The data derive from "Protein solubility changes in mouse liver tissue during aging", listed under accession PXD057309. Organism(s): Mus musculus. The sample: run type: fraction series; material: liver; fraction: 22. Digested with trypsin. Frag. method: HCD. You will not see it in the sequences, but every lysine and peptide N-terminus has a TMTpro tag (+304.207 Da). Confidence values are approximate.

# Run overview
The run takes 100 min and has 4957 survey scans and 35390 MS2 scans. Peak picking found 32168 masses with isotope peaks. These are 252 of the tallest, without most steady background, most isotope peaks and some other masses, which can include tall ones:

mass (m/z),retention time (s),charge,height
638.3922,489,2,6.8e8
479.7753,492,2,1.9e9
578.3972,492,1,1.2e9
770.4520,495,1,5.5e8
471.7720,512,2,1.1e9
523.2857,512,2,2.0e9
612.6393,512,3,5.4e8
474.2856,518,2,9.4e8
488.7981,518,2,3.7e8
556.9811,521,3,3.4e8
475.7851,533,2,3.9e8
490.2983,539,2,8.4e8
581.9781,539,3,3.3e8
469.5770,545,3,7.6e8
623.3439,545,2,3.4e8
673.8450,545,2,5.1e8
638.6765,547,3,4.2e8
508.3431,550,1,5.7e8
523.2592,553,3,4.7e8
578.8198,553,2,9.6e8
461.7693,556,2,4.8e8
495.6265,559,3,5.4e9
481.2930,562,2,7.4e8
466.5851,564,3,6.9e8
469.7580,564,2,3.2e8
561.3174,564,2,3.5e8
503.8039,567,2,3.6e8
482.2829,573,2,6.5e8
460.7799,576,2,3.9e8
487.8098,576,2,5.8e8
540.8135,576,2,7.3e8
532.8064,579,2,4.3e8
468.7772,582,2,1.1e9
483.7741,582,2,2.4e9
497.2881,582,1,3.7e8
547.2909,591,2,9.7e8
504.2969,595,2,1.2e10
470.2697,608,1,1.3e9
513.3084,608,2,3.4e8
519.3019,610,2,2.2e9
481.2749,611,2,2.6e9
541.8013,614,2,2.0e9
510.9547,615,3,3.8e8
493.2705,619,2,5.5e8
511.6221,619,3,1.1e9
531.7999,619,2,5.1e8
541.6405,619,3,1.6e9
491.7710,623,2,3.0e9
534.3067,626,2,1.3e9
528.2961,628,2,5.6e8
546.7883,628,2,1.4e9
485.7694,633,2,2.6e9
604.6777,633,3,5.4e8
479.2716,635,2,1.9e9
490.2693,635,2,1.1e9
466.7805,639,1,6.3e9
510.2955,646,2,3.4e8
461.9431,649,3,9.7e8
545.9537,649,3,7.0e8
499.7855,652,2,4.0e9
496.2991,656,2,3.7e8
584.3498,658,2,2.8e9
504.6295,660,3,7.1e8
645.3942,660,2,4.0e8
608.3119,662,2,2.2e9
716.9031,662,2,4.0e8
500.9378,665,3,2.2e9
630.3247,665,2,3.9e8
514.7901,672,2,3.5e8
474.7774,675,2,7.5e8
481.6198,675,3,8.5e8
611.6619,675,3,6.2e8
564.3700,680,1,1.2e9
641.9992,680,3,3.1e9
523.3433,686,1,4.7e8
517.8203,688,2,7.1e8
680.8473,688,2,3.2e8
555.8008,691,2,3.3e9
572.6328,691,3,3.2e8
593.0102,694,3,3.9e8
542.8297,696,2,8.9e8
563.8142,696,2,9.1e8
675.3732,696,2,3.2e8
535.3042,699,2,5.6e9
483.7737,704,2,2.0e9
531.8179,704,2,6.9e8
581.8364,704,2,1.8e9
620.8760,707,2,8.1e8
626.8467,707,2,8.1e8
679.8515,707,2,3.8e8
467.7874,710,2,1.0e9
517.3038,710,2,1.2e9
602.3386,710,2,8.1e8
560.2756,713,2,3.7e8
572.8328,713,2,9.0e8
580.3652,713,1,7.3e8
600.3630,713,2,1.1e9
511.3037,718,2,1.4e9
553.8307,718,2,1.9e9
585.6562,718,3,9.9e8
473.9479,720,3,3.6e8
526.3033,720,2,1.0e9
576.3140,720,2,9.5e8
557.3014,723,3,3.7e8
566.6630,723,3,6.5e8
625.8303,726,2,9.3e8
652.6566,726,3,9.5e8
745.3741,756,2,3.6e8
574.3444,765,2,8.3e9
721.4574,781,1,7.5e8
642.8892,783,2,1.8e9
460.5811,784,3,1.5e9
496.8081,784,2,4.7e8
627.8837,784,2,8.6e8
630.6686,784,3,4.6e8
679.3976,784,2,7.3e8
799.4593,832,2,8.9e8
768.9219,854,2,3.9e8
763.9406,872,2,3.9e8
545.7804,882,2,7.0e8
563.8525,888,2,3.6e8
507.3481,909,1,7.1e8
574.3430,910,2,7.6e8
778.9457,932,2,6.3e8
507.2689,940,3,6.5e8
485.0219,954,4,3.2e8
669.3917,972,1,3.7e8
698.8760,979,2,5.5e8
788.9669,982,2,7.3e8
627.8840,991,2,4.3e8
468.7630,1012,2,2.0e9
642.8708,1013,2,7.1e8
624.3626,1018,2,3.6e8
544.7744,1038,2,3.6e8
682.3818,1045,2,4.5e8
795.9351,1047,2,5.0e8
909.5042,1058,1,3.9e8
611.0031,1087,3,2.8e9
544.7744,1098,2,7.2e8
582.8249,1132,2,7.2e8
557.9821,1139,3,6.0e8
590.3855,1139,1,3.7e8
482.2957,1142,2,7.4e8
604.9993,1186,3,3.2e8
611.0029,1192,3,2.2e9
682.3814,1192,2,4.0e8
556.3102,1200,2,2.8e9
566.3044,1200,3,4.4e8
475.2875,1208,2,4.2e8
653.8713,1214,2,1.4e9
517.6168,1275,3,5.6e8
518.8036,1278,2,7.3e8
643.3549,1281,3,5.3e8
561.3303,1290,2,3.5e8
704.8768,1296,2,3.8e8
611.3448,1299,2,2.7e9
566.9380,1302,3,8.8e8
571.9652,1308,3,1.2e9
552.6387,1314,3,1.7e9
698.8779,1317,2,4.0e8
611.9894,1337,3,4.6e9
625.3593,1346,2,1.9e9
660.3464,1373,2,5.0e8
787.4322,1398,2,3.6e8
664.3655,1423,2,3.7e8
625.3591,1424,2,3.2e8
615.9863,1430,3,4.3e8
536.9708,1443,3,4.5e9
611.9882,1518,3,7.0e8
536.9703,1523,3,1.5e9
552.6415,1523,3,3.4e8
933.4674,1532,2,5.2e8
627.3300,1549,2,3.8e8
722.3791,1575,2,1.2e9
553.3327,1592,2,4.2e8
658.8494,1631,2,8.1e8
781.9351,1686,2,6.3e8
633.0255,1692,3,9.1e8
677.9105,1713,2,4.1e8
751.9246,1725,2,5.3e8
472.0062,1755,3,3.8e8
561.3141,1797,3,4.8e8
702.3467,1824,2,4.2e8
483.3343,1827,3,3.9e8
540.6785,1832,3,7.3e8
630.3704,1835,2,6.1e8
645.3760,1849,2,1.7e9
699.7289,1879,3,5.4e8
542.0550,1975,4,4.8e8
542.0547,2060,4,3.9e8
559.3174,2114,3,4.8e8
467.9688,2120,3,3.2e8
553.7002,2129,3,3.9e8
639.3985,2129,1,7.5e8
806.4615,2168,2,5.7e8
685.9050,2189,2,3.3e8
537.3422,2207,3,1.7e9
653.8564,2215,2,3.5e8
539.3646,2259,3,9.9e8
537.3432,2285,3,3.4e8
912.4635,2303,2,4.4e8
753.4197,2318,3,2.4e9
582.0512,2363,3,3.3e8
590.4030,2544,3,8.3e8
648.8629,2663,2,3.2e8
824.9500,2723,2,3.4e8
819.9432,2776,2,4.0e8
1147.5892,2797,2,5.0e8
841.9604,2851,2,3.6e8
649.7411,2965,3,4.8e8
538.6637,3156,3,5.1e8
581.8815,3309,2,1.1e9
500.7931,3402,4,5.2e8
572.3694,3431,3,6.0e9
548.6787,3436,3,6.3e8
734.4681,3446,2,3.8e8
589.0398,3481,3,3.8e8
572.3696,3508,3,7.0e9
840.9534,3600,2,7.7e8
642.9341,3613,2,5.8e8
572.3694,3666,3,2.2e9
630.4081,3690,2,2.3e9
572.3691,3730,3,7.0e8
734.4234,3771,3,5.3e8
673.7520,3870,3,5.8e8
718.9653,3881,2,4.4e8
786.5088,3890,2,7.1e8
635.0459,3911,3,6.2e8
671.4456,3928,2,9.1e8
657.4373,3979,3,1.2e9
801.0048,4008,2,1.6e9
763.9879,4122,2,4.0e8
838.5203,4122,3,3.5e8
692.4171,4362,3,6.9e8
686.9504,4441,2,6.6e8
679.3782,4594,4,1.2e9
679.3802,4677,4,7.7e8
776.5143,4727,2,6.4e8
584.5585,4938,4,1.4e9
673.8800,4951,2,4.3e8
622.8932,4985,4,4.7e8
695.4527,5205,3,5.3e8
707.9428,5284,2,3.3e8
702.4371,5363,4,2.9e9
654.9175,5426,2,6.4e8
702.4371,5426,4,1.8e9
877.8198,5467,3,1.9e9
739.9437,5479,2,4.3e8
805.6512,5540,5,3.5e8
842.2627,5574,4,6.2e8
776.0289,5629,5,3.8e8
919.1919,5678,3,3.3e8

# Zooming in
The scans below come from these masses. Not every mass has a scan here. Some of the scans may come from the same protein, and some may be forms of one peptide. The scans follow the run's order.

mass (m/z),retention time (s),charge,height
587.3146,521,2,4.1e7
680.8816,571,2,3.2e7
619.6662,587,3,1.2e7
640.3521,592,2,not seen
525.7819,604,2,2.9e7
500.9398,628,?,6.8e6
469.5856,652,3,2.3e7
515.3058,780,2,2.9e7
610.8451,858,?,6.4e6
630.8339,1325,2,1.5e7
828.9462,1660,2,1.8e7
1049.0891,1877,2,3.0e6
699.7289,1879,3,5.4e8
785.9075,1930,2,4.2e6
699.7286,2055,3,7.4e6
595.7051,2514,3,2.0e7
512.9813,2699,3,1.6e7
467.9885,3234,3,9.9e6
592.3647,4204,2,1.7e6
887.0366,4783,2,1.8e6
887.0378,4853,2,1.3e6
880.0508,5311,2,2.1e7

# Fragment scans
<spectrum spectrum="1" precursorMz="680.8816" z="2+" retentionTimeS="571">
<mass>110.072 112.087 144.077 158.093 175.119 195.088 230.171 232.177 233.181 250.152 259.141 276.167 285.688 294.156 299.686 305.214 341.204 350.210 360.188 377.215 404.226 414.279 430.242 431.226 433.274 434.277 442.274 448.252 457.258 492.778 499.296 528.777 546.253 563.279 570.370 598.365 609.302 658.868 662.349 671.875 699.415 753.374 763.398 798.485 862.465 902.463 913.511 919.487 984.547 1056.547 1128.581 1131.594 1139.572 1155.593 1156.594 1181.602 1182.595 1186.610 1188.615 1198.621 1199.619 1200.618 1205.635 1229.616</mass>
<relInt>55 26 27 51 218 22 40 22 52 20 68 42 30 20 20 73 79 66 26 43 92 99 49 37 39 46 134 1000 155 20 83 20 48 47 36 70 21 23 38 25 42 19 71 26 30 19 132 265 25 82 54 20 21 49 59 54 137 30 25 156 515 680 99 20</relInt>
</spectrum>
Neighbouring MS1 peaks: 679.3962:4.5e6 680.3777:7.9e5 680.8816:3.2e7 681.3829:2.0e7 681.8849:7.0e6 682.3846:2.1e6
Candidate: HGVTVDATTR, 0.99
Identified fragments:
  110.072 immonium H
  112.087 immonium R-17
  158.093 y1-17
  175.119 y1
  259.141 y2-17
  276.167 y2
  305.214 tag ion
  360.188 y3-17
  377.215 y3
  414.279 a1
  430.242 y4-18
  431.226 y4-17
  442.274 b1
  448.252 y4
  457.258 b6^2
  492.778 b7^2
  499.296 b2
  546.253 y5-17
  563.279 y5
  570.370 a3
  598.365 b3
  662.349 y6
  671.875 precursor-18^2
  699.415 b4
  763.398 y7
  798.485 b5
  862.465 y8
  902.463 y9-17
  913.511 b6
  919.487 y9
  984.547 b7

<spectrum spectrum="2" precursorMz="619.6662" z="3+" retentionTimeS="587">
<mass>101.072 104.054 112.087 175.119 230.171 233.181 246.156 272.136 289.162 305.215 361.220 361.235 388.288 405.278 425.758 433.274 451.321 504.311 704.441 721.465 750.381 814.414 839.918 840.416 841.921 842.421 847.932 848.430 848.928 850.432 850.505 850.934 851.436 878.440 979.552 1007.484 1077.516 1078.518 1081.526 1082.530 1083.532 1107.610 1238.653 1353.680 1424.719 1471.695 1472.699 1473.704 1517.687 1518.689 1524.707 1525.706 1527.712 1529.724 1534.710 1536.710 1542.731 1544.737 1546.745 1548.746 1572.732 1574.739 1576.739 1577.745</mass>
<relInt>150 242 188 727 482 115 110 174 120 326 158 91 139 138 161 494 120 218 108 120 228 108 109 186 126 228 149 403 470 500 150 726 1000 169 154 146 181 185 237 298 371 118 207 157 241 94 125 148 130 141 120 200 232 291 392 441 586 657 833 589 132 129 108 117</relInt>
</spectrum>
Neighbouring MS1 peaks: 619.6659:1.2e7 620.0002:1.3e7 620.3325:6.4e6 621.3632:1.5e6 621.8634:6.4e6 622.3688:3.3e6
Candidate: QADMQEEKNR, 0.99
Identified fragments:
  101.072 immonium Q
  104.054 immonium M
  112.087 immonium R-17
  175.119 y1
  272.136 y2-17
  289.162 y2
  305.215 tag ion
  361.235 y3^2
  405.278 a1
  425.758 y4^2
  433.274 b1
  504.311 b2
  704.441 y3-17
  721.465 y3
  750.381 b4
  850.505 y4
  878.440 b5
  979.552 y5
  1007.484 b6
  1107.610 y6
  1238.653 y7
  1353.680 y8
  1424.719 y9

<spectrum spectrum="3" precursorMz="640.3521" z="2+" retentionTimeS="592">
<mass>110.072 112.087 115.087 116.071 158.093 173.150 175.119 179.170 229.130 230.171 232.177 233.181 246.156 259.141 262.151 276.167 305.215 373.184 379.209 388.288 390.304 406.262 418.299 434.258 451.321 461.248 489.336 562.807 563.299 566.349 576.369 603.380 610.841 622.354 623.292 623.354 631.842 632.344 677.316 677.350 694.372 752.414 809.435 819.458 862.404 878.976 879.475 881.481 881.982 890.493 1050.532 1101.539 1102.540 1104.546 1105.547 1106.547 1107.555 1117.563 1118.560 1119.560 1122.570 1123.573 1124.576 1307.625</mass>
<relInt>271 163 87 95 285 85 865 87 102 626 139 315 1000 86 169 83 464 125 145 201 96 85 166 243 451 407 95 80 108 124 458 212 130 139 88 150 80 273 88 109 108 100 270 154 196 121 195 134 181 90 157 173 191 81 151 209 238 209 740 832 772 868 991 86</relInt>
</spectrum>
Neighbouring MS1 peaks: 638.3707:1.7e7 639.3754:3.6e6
Candidate: LANSEANTR, 0.99
Identified fragments:
  112.087 immonium R-17
  158.093 y1-17
  175.119 y1
  259.141 y2-17
  276.167 y2
  305.215 tag ion
  373.184 y3-17
  390.304 a1
  418.299 b1
  461.248 y4
  489.336 b2
  603.380 b3
  631.842 precursor-17^2
  677.316 y6
  819.458 b5
  862.404 y8
  890.493 b6

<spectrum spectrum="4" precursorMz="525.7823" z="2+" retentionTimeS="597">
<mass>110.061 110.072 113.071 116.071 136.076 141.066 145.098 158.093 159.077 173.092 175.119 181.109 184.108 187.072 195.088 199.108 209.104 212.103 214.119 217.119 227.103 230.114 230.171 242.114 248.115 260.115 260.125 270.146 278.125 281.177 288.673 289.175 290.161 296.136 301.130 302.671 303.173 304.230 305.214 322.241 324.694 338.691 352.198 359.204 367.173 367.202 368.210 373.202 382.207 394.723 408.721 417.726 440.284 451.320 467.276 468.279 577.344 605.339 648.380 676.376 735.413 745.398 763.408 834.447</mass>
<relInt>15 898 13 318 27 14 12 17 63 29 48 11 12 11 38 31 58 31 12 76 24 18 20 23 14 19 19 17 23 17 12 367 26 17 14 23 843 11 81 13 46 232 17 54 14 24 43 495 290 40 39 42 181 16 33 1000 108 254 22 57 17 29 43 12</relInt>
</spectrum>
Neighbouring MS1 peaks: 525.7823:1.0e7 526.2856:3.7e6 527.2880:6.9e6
Candidate: YHASATP, 0.98
Identified fragments:
  110.072 immonium H
  116.071 y1
  136.076 immonium Y
  141.066 int. AS-18
  145.098 int. AT-28
  159.077 int. AS
  173.092 int. AT
  181.109 int. HA-28
  199.108 y2-18
  209.104 int. HA
  212.103 int. ASA-18
  217.119 y2
  230.114 int. ASA
  242.114 int. SAT-18
  260.125 int. SAT
  270.146 y3-18
  278.125 int. HAS-18
  296.136 int. HAS
  305.214 tag ion
  367.173 int. HASA
  373.202 b4-18^2
  382.207 b4^2
  408.721 b5-18^2
  417.726 b5^2
  440.284 a1
  468.279 b1
  577.344 a2
  605.339 b2
  648.380 a3
  676.376 b3
  735.413 a4
  745.398 b4-18
  763.408 b4
  834.447 b5

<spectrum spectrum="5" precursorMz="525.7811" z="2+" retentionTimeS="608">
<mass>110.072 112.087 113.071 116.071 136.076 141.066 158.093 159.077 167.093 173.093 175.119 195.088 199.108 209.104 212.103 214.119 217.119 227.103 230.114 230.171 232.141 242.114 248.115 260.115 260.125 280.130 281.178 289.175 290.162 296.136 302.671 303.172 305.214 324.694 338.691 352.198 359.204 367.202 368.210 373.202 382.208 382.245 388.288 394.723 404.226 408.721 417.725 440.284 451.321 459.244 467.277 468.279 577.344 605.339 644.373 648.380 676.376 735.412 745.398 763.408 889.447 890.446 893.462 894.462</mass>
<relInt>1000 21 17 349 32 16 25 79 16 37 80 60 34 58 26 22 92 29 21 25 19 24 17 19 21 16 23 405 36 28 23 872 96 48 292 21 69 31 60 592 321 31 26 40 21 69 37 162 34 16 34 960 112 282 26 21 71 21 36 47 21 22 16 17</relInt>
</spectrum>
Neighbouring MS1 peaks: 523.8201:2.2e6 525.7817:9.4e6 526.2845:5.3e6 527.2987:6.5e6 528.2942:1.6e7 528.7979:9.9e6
Same precursor as scan 4 and at about the same time. Shared peaks include scan 4's b1, b2, b3, b4, b4^2, b5^2, y1 and y2.
Candidate: YHASATP, 0.98
Identified fragments:
  110.072 immonium H
  116.071 y1
  136.076 immonium Y
  141.066 int. AS-18
  159.077 int. AS
  173.093 int. AT
  199.108 y2-18
  209.104 int. HA
  212.103 int. ASA-18
  217.119 y2
  230.114 int. ASA
  242.114 int. SAT-18
  260.125 int. SAT
  296.136 int. HAS
  305.214 tag ion
  373.202 b4-18^2
  382.208 b4^2
  408.721 b5-18^2
  417.725 b5^2
  440.284 a1
  459.244 b6-18^2
  468.279 b1
  577.344 a2
  605.339 b2
  648.380 a3
  676.376 b3
  735.412 a4
  745.398 b4-18
  763.408 b4

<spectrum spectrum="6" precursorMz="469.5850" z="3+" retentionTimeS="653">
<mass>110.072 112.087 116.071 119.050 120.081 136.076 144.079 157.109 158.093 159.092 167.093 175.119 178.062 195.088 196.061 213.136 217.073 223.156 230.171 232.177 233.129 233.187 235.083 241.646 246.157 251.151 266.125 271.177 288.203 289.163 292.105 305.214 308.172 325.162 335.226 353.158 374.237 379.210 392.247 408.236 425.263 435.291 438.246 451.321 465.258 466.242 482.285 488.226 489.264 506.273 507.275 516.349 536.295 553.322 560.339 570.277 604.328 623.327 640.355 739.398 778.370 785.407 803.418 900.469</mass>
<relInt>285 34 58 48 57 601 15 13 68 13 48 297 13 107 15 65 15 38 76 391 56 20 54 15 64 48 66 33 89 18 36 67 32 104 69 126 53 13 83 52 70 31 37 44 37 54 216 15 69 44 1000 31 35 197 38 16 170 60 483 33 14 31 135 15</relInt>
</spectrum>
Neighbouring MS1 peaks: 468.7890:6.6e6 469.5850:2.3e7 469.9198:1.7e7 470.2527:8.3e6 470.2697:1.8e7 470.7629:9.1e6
Candidate: SDPYSAGHLR, 0.99
Identified fragments:
  110.072 immonium H
  112.087 immonium R-17
  136.076 immonium Y
  157.109 y1-18
  158.093 y1-17
  167.093 int. GH-28
  175.119 y1
  195.088 int. GH
  213.136 y3^2
  223.156 int. HL-28
  241.646 y4^2
  251.151 int. HL
  266.125 int. AGH
  271.177 y2-17
  288.203 y2
  305.214 tag ion
  308.172 int. GHL
  353.158 int. SAGH
  379.210 int. AGHL
  392.247 b1
  408.236 y3-17
  425.263 y3
  465.258 y4-17
  482.285 y4
  489.264 b2-18
  507.275 b2
  536.295 y5-17
  553.322 y5
  604.328 b3
  623.327 y6-17
  640.355 y6
  785.407 y7-18
  803.418 y7
  900.469 y8

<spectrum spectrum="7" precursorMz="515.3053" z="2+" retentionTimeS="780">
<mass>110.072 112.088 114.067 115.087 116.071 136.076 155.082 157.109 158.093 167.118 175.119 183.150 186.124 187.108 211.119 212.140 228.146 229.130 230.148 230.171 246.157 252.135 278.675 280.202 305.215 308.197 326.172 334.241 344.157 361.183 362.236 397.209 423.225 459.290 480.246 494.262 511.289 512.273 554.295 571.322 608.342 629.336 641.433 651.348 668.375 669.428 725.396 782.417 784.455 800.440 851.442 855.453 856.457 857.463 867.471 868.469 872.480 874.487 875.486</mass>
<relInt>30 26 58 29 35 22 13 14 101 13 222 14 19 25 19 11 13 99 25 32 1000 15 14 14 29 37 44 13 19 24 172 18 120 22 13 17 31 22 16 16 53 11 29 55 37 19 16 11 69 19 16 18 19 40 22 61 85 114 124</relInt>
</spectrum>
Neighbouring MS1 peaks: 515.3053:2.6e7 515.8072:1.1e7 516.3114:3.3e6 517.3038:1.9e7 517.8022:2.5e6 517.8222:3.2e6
Candidate: GPPLDAR, 0.99
Identified fragments:
  112.088 immonium R-17
  157.109 y1-18
  158.093 y1-17
  175.119 y1
  228.146 y2-18
  229.130 y2-17
  246.157 y2
  305.215 tag ion
  308.197 int. PPL
  326.172 int. PLD
  334.241 a1
  344.157 y3-17
  361.183 y3
  362.236 b1
  397.209 int. PLDA
  423.225 int. PPLD
  459.290 b2
  494.262 int. PPLDA
  554.295 y5-17
  571.322 y5
  641.433 a4
  651.348 y6-17
  668.375 y6
  669.428 b4
  784.455 b5

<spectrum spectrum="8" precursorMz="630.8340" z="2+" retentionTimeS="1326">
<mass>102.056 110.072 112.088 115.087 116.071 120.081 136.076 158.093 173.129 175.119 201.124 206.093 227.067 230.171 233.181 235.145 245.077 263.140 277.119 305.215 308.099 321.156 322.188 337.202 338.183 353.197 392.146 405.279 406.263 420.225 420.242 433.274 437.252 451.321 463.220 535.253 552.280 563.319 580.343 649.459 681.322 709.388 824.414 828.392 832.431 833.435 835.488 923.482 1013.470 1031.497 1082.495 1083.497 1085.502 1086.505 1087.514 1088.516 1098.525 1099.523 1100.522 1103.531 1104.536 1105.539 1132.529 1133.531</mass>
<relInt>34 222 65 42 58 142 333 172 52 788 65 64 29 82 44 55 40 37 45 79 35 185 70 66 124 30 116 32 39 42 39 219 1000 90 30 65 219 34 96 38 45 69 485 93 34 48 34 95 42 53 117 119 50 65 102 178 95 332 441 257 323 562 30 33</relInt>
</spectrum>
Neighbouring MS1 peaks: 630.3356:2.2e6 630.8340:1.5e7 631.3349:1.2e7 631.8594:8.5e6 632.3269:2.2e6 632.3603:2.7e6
Candidate: QFEDVYR, 0.99
Identified fragments:
  102.056 immonium E
  112.088 immonium R-17
  120.081 immonium F
  136.076 immonium Y
  158.093 y1-17
  175.119 y1
  227.067 int. ED-18
  235.145 int. VY-28
  245.077 int. ED
  263.140 int. VY
  277.119 int. FE
  305.215 tag ion
  321.156 y2-17
  338.183 y2
  392.146 int. FED
  405.279 a1
  420.225 y3-17
  433.274 b1
  437.252 y3
  535.253 y4-17
  552.280 y4
  563.319 b2-17
  580.343 b2
  681.322 y5
  709.388 b3
  824.414 b4
  828.392 y6
  923.482 b5

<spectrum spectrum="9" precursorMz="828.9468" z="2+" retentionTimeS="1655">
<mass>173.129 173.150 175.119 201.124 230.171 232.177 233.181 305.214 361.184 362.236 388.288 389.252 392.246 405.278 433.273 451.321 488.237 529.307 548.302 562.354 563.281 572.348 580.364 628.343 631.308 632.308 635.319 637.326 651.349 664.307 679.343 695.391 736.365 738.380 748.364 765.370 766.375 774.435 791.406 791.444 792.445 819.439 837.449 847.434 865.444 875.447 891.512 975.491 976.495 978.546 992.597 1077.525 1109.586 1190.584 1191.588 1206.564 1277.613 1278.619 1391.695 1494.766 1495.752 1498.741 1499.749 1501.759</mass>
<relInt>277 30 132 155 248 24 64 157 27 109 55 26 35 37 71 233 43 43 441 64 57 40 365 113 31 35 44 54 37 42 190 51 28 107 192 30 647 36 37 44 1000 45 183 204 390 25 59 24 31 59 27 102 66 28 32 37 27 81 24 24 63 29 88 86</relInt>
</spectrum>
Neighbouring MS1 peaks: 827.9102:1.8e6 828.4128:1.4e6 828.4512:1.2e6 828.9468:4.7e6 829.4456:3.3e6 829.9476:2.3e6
Candidate: GADMSVPDEK, 0.99
Identified fragments:
  305.214 tag ion
  362.236 b1
  405.278 a2
  433.273 b2
  451.321 y1
  548.302 b3
  562.354 y2-18
  580.364 y2
  651.349 a4
  679.343 b4
  695.391 y3
  738.380 a5
  748.364 b5-18
  766.375 b5
  774.435 y4-18
  792.445 y4
  837.449 a6
  847.434 b6-18
  865.444 b6
  891.512 y5
  978.546 y6
  1077.525 b8
  1109.586 y7
  1206.564 b9
  1278.619 y9-17

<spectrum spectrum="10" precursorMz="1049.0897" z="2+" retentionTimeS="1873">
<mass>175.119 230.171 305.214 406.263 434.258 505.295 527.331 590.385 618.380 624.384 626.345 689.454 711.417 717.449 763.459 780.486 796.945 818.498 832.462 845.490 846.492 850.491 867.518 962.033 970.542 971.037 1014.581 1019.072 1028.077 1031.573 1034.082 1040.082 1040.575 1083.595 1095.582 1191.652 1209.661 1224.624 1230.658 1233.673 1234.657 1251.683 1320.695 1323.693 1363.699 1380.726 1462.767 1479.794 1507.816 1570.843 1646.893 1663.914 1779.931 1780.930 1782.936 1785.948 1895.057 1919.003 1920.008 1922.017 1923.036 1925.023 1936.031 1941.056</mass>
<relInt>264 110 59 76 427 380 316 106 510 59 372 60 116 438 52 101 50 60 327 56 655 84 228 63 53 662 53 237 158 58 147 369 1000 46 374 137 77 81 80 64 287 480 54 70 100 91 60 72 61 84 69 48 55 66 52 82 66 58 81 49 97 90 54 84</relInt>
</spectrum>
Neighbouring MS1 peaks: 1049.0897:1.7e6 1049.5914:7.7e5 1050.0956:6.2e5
Candidate: EALVEPASESPRPALAR, 0.99
Identified fragments:
  175.119 y1
  305.214 tag ion
  406.263 a1
  434.258 b1
  505.295 b2
  527.331 y5
  590.385 a3
  618.380 b3
  626.345 y12^2
  689.454 a4
  717.449 b4
  763.459 y7-17
  780.486 y7
  796.945 y15^2
  818.498 a5
  832.462 y16^2
  846.492 b5
  850.491 y8-17
  867.518 y8
  962.033 b16^2
  1014.581 b7
  1040.082 precursor-18^2
  1040.575 precursor-17^2
  1083.595 y10
  1230.658 b9
  1233.673 y12-18
  1234.657 y12-17
  1251.683 y12
  1363.699 y13-17
  1380.726 y13
  1462.767 y14-17
  1479.794 y14
  1570.843 b12
  1646.893 y16-17
  1663.914 y16

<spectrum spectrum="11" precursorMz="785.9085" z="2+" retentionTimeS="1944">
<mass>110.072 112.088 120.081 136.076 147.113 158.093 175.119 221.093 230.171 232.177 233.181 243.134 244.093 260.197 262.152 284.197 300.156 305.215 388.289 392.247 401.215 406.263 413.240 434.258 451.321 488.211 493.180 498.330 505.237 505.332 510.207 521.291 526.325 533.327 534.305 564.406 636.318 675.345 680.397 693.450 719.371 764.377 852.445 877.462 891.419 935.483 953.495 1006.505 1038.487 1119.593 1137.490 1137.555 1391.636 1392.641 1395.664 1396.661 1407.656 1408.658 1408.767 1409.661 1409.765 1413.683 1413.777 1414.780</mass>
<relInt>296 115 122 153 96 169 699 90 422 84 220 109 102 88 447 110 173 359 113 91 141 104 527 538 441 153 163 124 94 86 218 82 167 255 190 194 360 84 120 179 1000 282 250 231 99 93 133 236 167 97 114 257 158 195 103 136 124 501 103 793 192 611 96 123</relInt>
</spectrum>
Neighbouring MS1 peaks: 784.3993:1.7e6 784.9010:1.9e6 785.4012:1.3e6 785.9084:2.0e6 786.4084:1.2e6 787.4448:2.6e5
Candidate: EVFGDTLNESR, 0.99
Identified fragments:
  112.088 immonium R-17
  120.081 immonium F
  158.093 y1-17
  175.119 y1
  262.152 y2
  305.215 tag ion
  406.263 a1
  434.258 b1
  488.211 y4-17
  505.237 y4
  505.332 a2
  533.327 b2
  680.397 b3
  719.371 y6
  852.445 b5
  891.419 y8
  935.483 b6-18
  953.495 b6
  1038.487 y9
  1137.555 y10
Probably co-isolated: SEDQIELK/2 at m/z 785.46, with y1 451.321, b2 521.291, y2 564.406, b3 636.318, y3 693.450, b4 764.377, b5 877.462, b6 1006.505, b7 1119.593

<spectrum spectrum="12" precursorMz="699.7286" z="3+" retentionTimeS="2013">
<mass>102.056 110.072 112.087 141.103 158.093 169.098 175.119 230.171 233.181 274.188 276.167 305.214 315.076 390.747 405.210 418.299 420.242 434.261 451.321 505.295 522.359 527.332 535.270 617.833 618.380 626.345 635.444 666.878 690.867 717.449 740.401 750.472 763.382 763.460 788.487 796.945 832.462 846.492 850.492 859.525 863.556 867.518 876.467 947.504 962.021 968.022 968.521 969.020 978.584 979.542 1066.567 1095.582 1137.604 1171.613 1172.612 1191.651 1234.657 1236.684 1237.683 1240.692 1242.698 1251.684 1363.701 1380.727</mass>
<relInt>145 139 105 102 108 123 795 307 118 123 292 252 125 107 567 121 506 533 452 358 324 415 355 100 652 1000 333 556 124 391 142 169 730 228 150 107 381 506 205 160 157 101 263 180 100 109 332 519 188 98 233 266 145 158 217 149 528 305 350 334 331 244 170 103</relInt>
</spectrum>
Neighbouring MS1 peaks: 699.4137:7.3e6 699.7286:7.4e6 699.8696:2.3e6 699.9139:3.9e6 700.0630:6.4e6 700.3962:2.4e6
The same neutral mass as scan 10, at another charge, but 2 min later. Recurring here: scan 10's y1, y5, y8, y12, y12^2, y13, y15^2 and y16^2.
Candidate: EALVEPASESPRPALAR, 0.99
Identified fragments:
  102.056 immonium E
  112.087 immonium R-17
  141.103 int. PA-28
  158.093 y1-17
  169.098 int. PA
  175.119 y1
  305.214 tag ion
  390.747 y7^2
  434.261 b1
  505.295 b2
  527.332 y5
  617.833 y12-17^2
  618.380 b3
  626.345 y12^2
  690.867 y13^2
  717.449 b4
  740.401 y14^2
  763.460 y7-17
  796.945 y15^2
  832.462 y16^2
  846.492 b5
  850.492 y8-17
  867.518 y8
  979.542 y9-17
  1066.567 y10-17
  1137.604 y11-17
  1234.657 y12-17
  1251.684 y12
  1363.701 y13-17
  1380.727 y13

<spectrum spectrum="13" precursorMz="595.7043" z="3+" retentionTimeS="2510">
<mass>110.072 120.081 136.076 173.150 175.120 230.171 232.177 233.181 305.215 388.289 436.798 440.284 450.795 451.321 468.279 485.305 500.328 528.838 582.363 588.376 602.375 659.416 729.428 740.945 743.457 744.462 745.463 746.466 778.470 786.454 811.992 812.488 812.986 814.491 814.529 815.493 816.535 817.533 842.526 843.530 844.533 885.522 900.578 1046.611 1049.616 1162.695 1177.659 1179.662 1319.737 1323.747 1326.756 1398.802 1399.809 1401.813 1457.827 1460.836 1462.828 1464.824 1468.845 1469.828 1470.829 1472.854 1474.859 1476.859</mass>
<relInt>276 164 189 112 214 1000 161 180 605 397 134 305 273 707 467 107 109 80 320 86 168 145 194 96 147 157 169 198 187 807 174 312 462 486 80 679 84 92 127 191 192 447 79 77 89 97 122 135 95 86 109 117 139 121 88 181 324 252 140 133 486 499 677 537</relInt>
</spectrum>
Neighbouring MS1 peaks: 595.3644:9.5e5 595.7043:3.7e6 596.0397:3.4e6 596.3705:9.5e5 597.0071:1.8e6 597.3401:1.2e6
Candidate: YKVGFMK, 0.99
Identified fragments:
  120.081 immonium F
  136.076 immonium Y
  305.215 tag ion
  440.284 a1
  450.795 b2^2
  451.321 y1
  468.279 b1
  500.328 b3^2
  528.838 b4^2
  582.363 y2
  602.375 b5^2
  659.416 y6^2
  729.428 y3
  786.454 y4
  885.522 y5
  900.578 b2

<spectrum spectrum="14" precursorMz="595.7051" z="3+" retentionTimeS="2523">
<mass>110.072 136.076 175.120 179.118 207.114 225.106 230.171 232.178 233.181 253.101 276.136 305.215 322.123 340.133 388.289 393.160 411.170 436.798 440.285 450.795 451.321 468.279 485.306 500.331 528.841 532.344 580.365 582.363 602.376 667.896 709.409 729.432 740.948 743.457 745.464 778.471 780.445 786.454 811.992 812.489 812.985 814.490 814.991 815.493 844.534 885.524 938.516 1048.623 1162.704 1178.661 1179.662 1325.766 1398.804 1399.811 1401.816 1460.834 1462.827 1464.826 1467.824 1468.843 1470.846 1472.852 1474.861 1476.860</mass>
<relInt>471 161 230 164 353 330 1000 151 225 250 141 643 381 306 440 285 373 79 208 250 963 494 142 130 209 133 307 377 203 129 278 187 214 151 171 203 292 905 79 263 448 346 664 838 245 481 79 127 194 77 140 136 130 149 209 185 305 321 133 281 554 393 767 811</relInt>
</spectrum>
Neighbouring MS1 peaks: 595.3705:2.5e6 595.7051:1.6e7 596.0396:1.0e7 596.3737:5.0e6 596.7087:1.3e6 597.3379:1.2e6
The same precursor as scan 13 and at about the same time. Recurring here: scan 13's b3^2, b4^2, b5^2, y1, y2, y3, y4 and y5.
Candidate: YKVGFMK, 0.99
Identified fragments:
  136.076 immonium Y
  305.215 tag ion
  440.285 a1
  450.795 b2^2
  451.321 y1
  468.279 b1
  500.331 b3^2
  528.841 b4^2
  582.363 y2
  602.376 b5^2
  667.896 b6^2
  729.432 y3
  786.454 y4
  885.524 y5

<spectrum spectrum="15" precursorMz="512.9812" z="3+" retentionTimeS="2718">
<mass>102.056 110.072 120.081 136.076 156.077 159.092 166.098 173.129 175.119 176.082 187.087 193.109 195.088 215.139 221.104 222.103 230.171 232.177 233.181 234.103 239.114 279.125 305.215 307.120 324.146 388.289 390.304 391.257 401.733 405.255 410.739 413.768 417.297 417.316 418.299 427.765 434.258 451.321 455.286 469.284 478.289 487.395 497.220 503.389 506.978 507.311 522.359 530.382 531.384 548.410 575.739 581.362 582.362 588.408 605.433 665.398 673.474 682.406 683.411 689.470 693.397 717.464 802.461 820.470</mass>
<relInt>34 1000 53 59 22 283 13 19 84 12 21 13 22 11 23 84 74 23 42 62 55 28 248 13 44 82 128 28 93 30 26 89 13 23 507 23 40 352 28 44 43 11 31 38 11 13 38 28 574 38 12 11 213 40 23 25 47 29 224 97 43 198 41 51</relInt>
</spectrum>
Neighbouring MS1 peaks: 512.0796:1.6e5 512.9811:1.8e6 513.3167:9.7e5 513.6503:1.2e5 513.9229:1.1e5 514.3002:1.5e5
Candidate: ILWHTMK, 0.99
Identified fragments:
  110.072 immonium H
  159.092 immonium W
  221.104 int. HT-18
  239.114 int. HT
  305.215 tag ion
  324.146 int. WH
  390.304 a1
  401.733 y4-18^2
  410.739 y4^2
  418.299 b1
  427.765 b4^2
  451.321 y1
  469.284 b5-18^2
  478.289 b5^2
  503.389 a2
  506.978 precursor-18^3
  507.311 precursor-18^3 13C
  531.384 b2
  582.362 y2
  665.398 y3-18
  683.411 y3
  689.470 a3
  717.464 b3
  802.461 y4-18
  820.470 y4

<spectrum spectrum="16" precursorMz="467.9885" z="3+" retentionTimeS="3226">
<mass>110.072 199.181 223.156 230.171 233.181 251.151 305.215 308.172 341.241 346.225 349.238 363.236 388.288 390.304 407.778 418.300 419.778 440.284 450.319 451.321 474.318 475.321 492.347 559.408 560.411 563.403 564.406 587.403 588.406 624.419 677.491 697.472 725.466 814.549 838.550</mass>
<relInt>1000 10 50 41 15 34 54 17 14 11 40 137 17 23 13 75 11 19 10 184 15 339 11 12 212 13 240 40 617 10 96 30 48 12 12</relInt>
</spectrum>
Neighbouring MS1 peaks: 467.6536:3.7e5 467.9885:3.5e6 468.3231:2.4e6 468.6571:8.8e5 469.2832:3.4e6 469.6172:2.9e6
Candidate: LGLHLLK, 0.99
Identified fragments:
  110.072 immonium H
  223.156 int. LH-28
  251.151 int. LH
  305.215 tag ion
  308.172 int. GLH
  363.236 b4^2
  390.304 a1
  407.778 y4^2
  418.300 b1
  419.778 b5^2
  451.321 y1
  475.321 b2
  560.411 a3
  564.406 y2
  588.406 b3
  677.491 y3
  697.472 a4
  725.466 b4
  814.549 y4
  838.550 b5

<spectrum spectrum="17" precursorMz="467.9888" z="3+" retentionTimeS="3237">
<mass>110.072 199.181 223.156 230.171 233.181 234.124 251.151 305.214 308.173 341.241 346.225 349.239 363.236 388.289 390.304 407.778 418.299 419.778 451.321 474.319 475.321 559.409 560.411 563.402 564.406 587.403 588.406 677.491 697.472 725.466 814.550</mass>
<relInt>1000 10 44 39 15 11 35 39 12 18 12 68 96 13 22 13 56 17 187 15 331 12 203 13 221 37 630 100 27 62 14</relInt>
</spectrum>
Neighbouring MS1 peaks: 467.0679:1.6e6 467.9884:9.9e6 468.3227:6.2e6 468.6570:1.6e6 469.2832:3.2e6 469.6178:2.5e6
Same precursor as scan 16 and at about the same time. Shared peaks include scan 16's b4, b4^2, b5^2, y1, y2, y3, y4 and y4^2.
Candidate: LGLHLLK, 0.99
Identified fragments:
  110.072 immonium H
  223.156 int. LH-28
  251.151 int. LH
  305.214 tag ion
  308.173 int. GLH
  363.236 b4^2
  390.304 a1
  407.778 y4^2
  418.299 b1
  419.778 b5^2
  451.321 y1
  475.321 b2
  560.411 a3
  564.406 y2
  588.406 b3
  677.491 y3
  697.472 a4
  725.466 b4
  814.550 y4

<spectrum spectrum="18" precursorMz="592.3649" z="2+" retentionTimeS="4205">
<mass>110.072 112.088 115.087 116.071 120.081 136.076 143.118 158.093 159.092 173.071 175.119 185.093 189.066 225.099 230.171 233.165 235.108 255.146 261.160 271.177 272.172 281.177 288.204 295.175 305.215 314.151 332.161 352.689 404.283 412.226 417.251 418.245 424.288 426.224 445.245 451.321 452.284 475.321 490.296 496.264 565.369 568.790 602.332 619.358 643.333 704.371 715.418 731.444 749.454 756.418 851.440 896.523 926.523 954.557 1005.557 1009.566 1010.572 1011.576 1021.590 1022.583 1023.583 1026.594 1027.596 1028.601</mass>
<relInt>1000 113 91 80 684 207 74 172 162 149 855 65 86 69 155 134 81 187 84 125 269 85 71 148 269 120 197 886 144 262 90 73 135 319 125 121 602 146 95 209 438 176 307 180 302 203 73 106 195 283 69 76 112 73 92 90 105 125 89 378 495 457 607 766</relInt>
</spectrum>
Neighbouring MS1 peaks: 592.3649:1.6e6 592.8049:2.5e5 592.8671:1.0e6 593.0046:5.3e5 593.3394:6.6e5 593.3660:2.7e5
Candidate: FLPSFLR, 0.95
Identified fragments:
  112.088 immonium R-17
  120.081 immonium F
  158.093 y1-17
  175.119 y1
  271.177 y2-17
  288.204 y2
  305.215 tag ion
  314.151 int. PSF-18
  332.161 int. PSF
  418.245 y3-17
  424.288 a1
  445.245 int. LPSF
  452.284 b1
  565.369 b2
  602.332 y5-17
  619.358 y5
  715.418 y6-17
  731.444 b4-18
  749.454 b4
  896.523 b5

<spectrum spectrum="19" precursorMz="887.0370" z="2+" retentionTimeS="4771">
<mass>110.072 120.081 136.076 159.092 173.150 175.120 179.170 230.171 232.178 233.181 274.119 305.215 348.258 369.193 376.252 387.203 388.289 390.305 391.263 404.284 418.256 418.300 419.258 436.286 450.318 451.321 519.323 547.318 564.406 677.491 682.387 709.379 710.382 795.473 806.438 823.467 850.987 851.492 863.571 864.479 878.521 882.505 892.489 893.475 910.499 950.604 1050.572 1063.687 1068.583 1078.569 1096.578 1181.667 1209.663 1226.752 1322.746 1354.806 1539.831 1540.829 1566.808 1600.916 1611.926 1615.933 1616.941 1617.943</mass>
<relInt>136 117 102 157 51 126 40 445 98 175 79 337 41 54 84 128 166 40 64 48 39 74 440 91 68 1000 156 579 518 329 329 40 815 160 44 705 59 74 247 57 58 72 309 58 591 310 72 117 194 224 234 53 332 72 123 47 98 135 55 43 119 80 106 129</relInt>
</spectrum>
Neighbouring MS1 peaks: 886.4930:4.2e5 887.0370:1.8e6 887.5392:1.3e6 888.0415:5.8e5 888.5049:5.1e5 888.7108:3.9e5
Candidate: NQYLSWLIK, 0.99
Identified fragments:
  136.076 immonium Y
  159.092 immonium W
  274.119 int. SW
  305.215 tag ion
  369.193 int. LSW-18
  387.203 int. LSW
  391.263 a1
  419.258 b1
  451.321 y1
  519.323 a2
  547.318 b2
  564.406 y2
  677.491 y3
  682.387 a3
  710.382 b3
  795.473 a4
  806.438 b4-17
  823.467 b4
  863.571 y4
  878.521 precursor-17^2
  882.505 a5
  892.489 b5-18
  893.475 b5-17
  910.499 b5
  950.604 y5
  1063.687 y6
  1068.583 a6
  1078.569 b6-18
  1096.578 b6
  1181.667 a7
  1209.663 b7
  1226.752 y7
  1322.746 b8
  1354.806 y8

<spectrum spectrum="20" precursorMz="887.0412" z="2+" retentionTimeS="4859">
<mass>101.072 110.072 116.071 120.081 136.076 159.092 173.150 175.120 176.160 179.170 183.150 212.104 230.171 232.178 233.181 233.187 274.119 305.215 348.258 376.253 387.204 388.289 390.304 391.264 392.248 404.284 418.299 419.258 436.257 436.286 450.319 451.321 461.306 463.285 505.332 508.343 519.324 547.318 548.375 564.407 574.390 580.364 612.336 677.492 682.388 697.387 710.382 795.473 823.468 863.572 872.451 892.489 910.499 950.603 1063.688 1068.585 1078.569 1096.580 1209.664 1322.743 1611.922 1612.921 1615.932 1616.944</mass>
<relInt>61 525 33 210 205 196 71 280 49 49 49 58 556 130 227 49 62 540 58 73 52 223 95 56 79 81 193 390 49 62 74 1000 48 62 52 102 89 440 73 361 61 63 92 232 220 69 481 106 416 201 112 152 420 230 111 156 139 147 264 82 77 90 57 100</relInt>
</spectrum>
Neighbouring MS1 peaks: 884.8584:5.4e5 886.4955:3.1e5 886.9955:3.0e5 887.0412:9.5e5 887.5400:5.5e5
Same precursor as scan 19. Recurring here: that scan's b7, b8, y1, y2, y3, y4, y5 and y6.
Candidate: NQYLSWLIK, 0.90
Identified fragments:
  101.072 immonium Q
  136.076 immonium Y
  159.092 immonium W
  274.119 int. SW
  305.215 tag ion
  387.204 int. LSW
  391.264 a1
  419.258 b1
  451.321 y1
  519.324 a2
  547.318 b2
  564.407 y2
  677.492 y3
  682.388 a3
  710.382 b3
  795.473 a4
  823.468 b4
  863.572 y4
  892.489 b5-18
  910.499 b5
  950.603 y5
  1063.688 y6
  1068.585 a6
  1078.569 b6-18
  1096.580 b6
  1209.664 b7
  1322.743 b8

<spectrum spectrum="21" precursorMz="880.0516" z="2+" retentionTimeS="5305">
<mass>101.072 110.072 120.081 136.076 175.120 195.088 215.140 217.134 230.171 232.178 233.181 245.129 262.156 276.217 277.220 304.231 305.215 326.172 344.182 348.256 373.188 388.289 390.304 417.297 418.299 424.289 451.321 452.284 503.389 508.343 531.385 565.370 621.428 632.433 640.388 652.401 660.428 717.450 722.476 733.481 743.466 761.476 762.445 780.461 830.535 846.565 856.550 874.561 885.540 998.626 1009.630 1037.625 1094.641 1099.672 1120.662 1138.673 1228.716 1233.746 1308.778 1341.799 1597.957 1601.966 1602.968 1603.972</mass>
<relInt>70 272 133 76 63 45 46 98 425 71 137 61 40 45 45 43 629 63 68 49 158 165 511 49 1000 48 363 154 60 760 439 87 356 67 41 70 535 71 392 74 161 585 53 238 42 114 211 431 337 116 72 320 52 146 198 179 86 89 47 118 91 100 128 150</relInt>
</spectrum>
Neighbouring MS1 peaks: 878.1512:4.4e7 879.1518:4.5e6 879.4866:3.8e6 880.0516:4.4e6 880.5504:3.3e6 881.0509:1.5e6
Candidate: ILETLYTLGK, 0.99
Identified fragments:
  136.076 immonium Y
  215.140 int. TL
  305.215 tag ion
  326.172 int. LET-18
  344.182 int. LET
  390.304 a1
  418.299 b1
  451.321 y1
  503.389 a2
  508.343 y2
  531.385 b2
  621.428 y3
  632.433 a3
  660.428 b3
  722.476 y4
  733.481 a4
  743.466 b4-18
  761.476 b4
  846.565 a5
  856.550 b5-18
  874.561 b5
  885.540 y5
  998.626 y6
  1009.630 a6
  1037.625 b6
  1099.672 y7
  1120.662 b7-18
  1138.673 b7
  1228.716 y8
  1233.746 b8-18
  1308.778 b9
  1341.799 y9

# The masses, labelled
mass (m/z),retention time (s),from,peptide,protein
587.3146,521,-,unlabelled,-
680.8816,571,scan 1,HGVTVDATTR,Ank1
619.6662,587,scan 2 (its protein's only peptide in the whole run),QADMQEEKNR,Npepps (rests on one peptide)
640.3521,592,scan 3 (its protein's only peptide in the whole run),LANSEANTR,Plekhf2 (rests on one peptide)
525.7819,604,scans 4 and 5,YHASATP,Fhip2a
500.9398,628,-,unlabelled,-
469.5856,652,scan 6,SDPYSAGHLR,Brd4
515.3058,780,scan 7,GPPLDAR,Cstf2
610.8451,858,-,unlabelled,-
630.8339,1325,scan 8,QFEDVYR,Aadac
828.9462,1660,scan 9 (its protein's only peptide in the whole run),GADMSVPDEK,Ankfy1 (rests on one peptide)
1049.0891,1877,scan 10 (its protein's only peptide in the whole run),EALVEPASESPRPALAR,Nherf1 (rests on one peptide)
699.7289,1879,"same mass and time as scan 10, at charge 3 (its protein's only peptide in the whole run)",EALVEPASESPRPALAR,Nherf1 (rests on one peptide)
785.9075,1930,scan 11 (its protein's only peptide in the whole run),EVFGDTLNESR,Kctd8 (or a close relative) (rests on one peptide)
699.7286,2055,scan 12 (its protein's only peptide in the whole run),EALVEPASESPRPALAR,Nherf1 (rests on one peptide)
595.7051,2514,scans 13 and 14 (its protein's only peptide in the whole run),YKVGFMK,Xdh (rests on one peptide)
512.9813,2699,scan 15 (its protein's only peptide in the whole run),ILWHTMK,Ranbp2 (rests on one peptide)
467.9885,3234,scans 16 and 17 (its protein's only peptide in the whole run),LGLHLLK,Pex6 (rests on one peptide)
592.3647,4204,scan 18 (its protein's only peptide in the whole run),FLPSFLR,Herc1 (rests on one peptide)
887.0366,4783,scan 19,NQYLSWLIK,Aadac
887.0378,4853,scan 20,NQYLSWLIK,Aadac
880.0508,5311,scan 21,ILETLYTLGK,Fhip2a

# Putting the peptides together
- Scans 4, 5 and 21: 2 peptides of FHF complex subunit HOOK interacting protein 2A (Fhip2a, Q8CDM8). These scans cover residues 87-96 and 758-764 of its 764 residues.
- Scans 8, 19 and 20: 2 peptides of Arylacetamide deacetylase (Aadac, Q99PG0). These scans cover residues 155-161 and 388-396 of its 398 residues.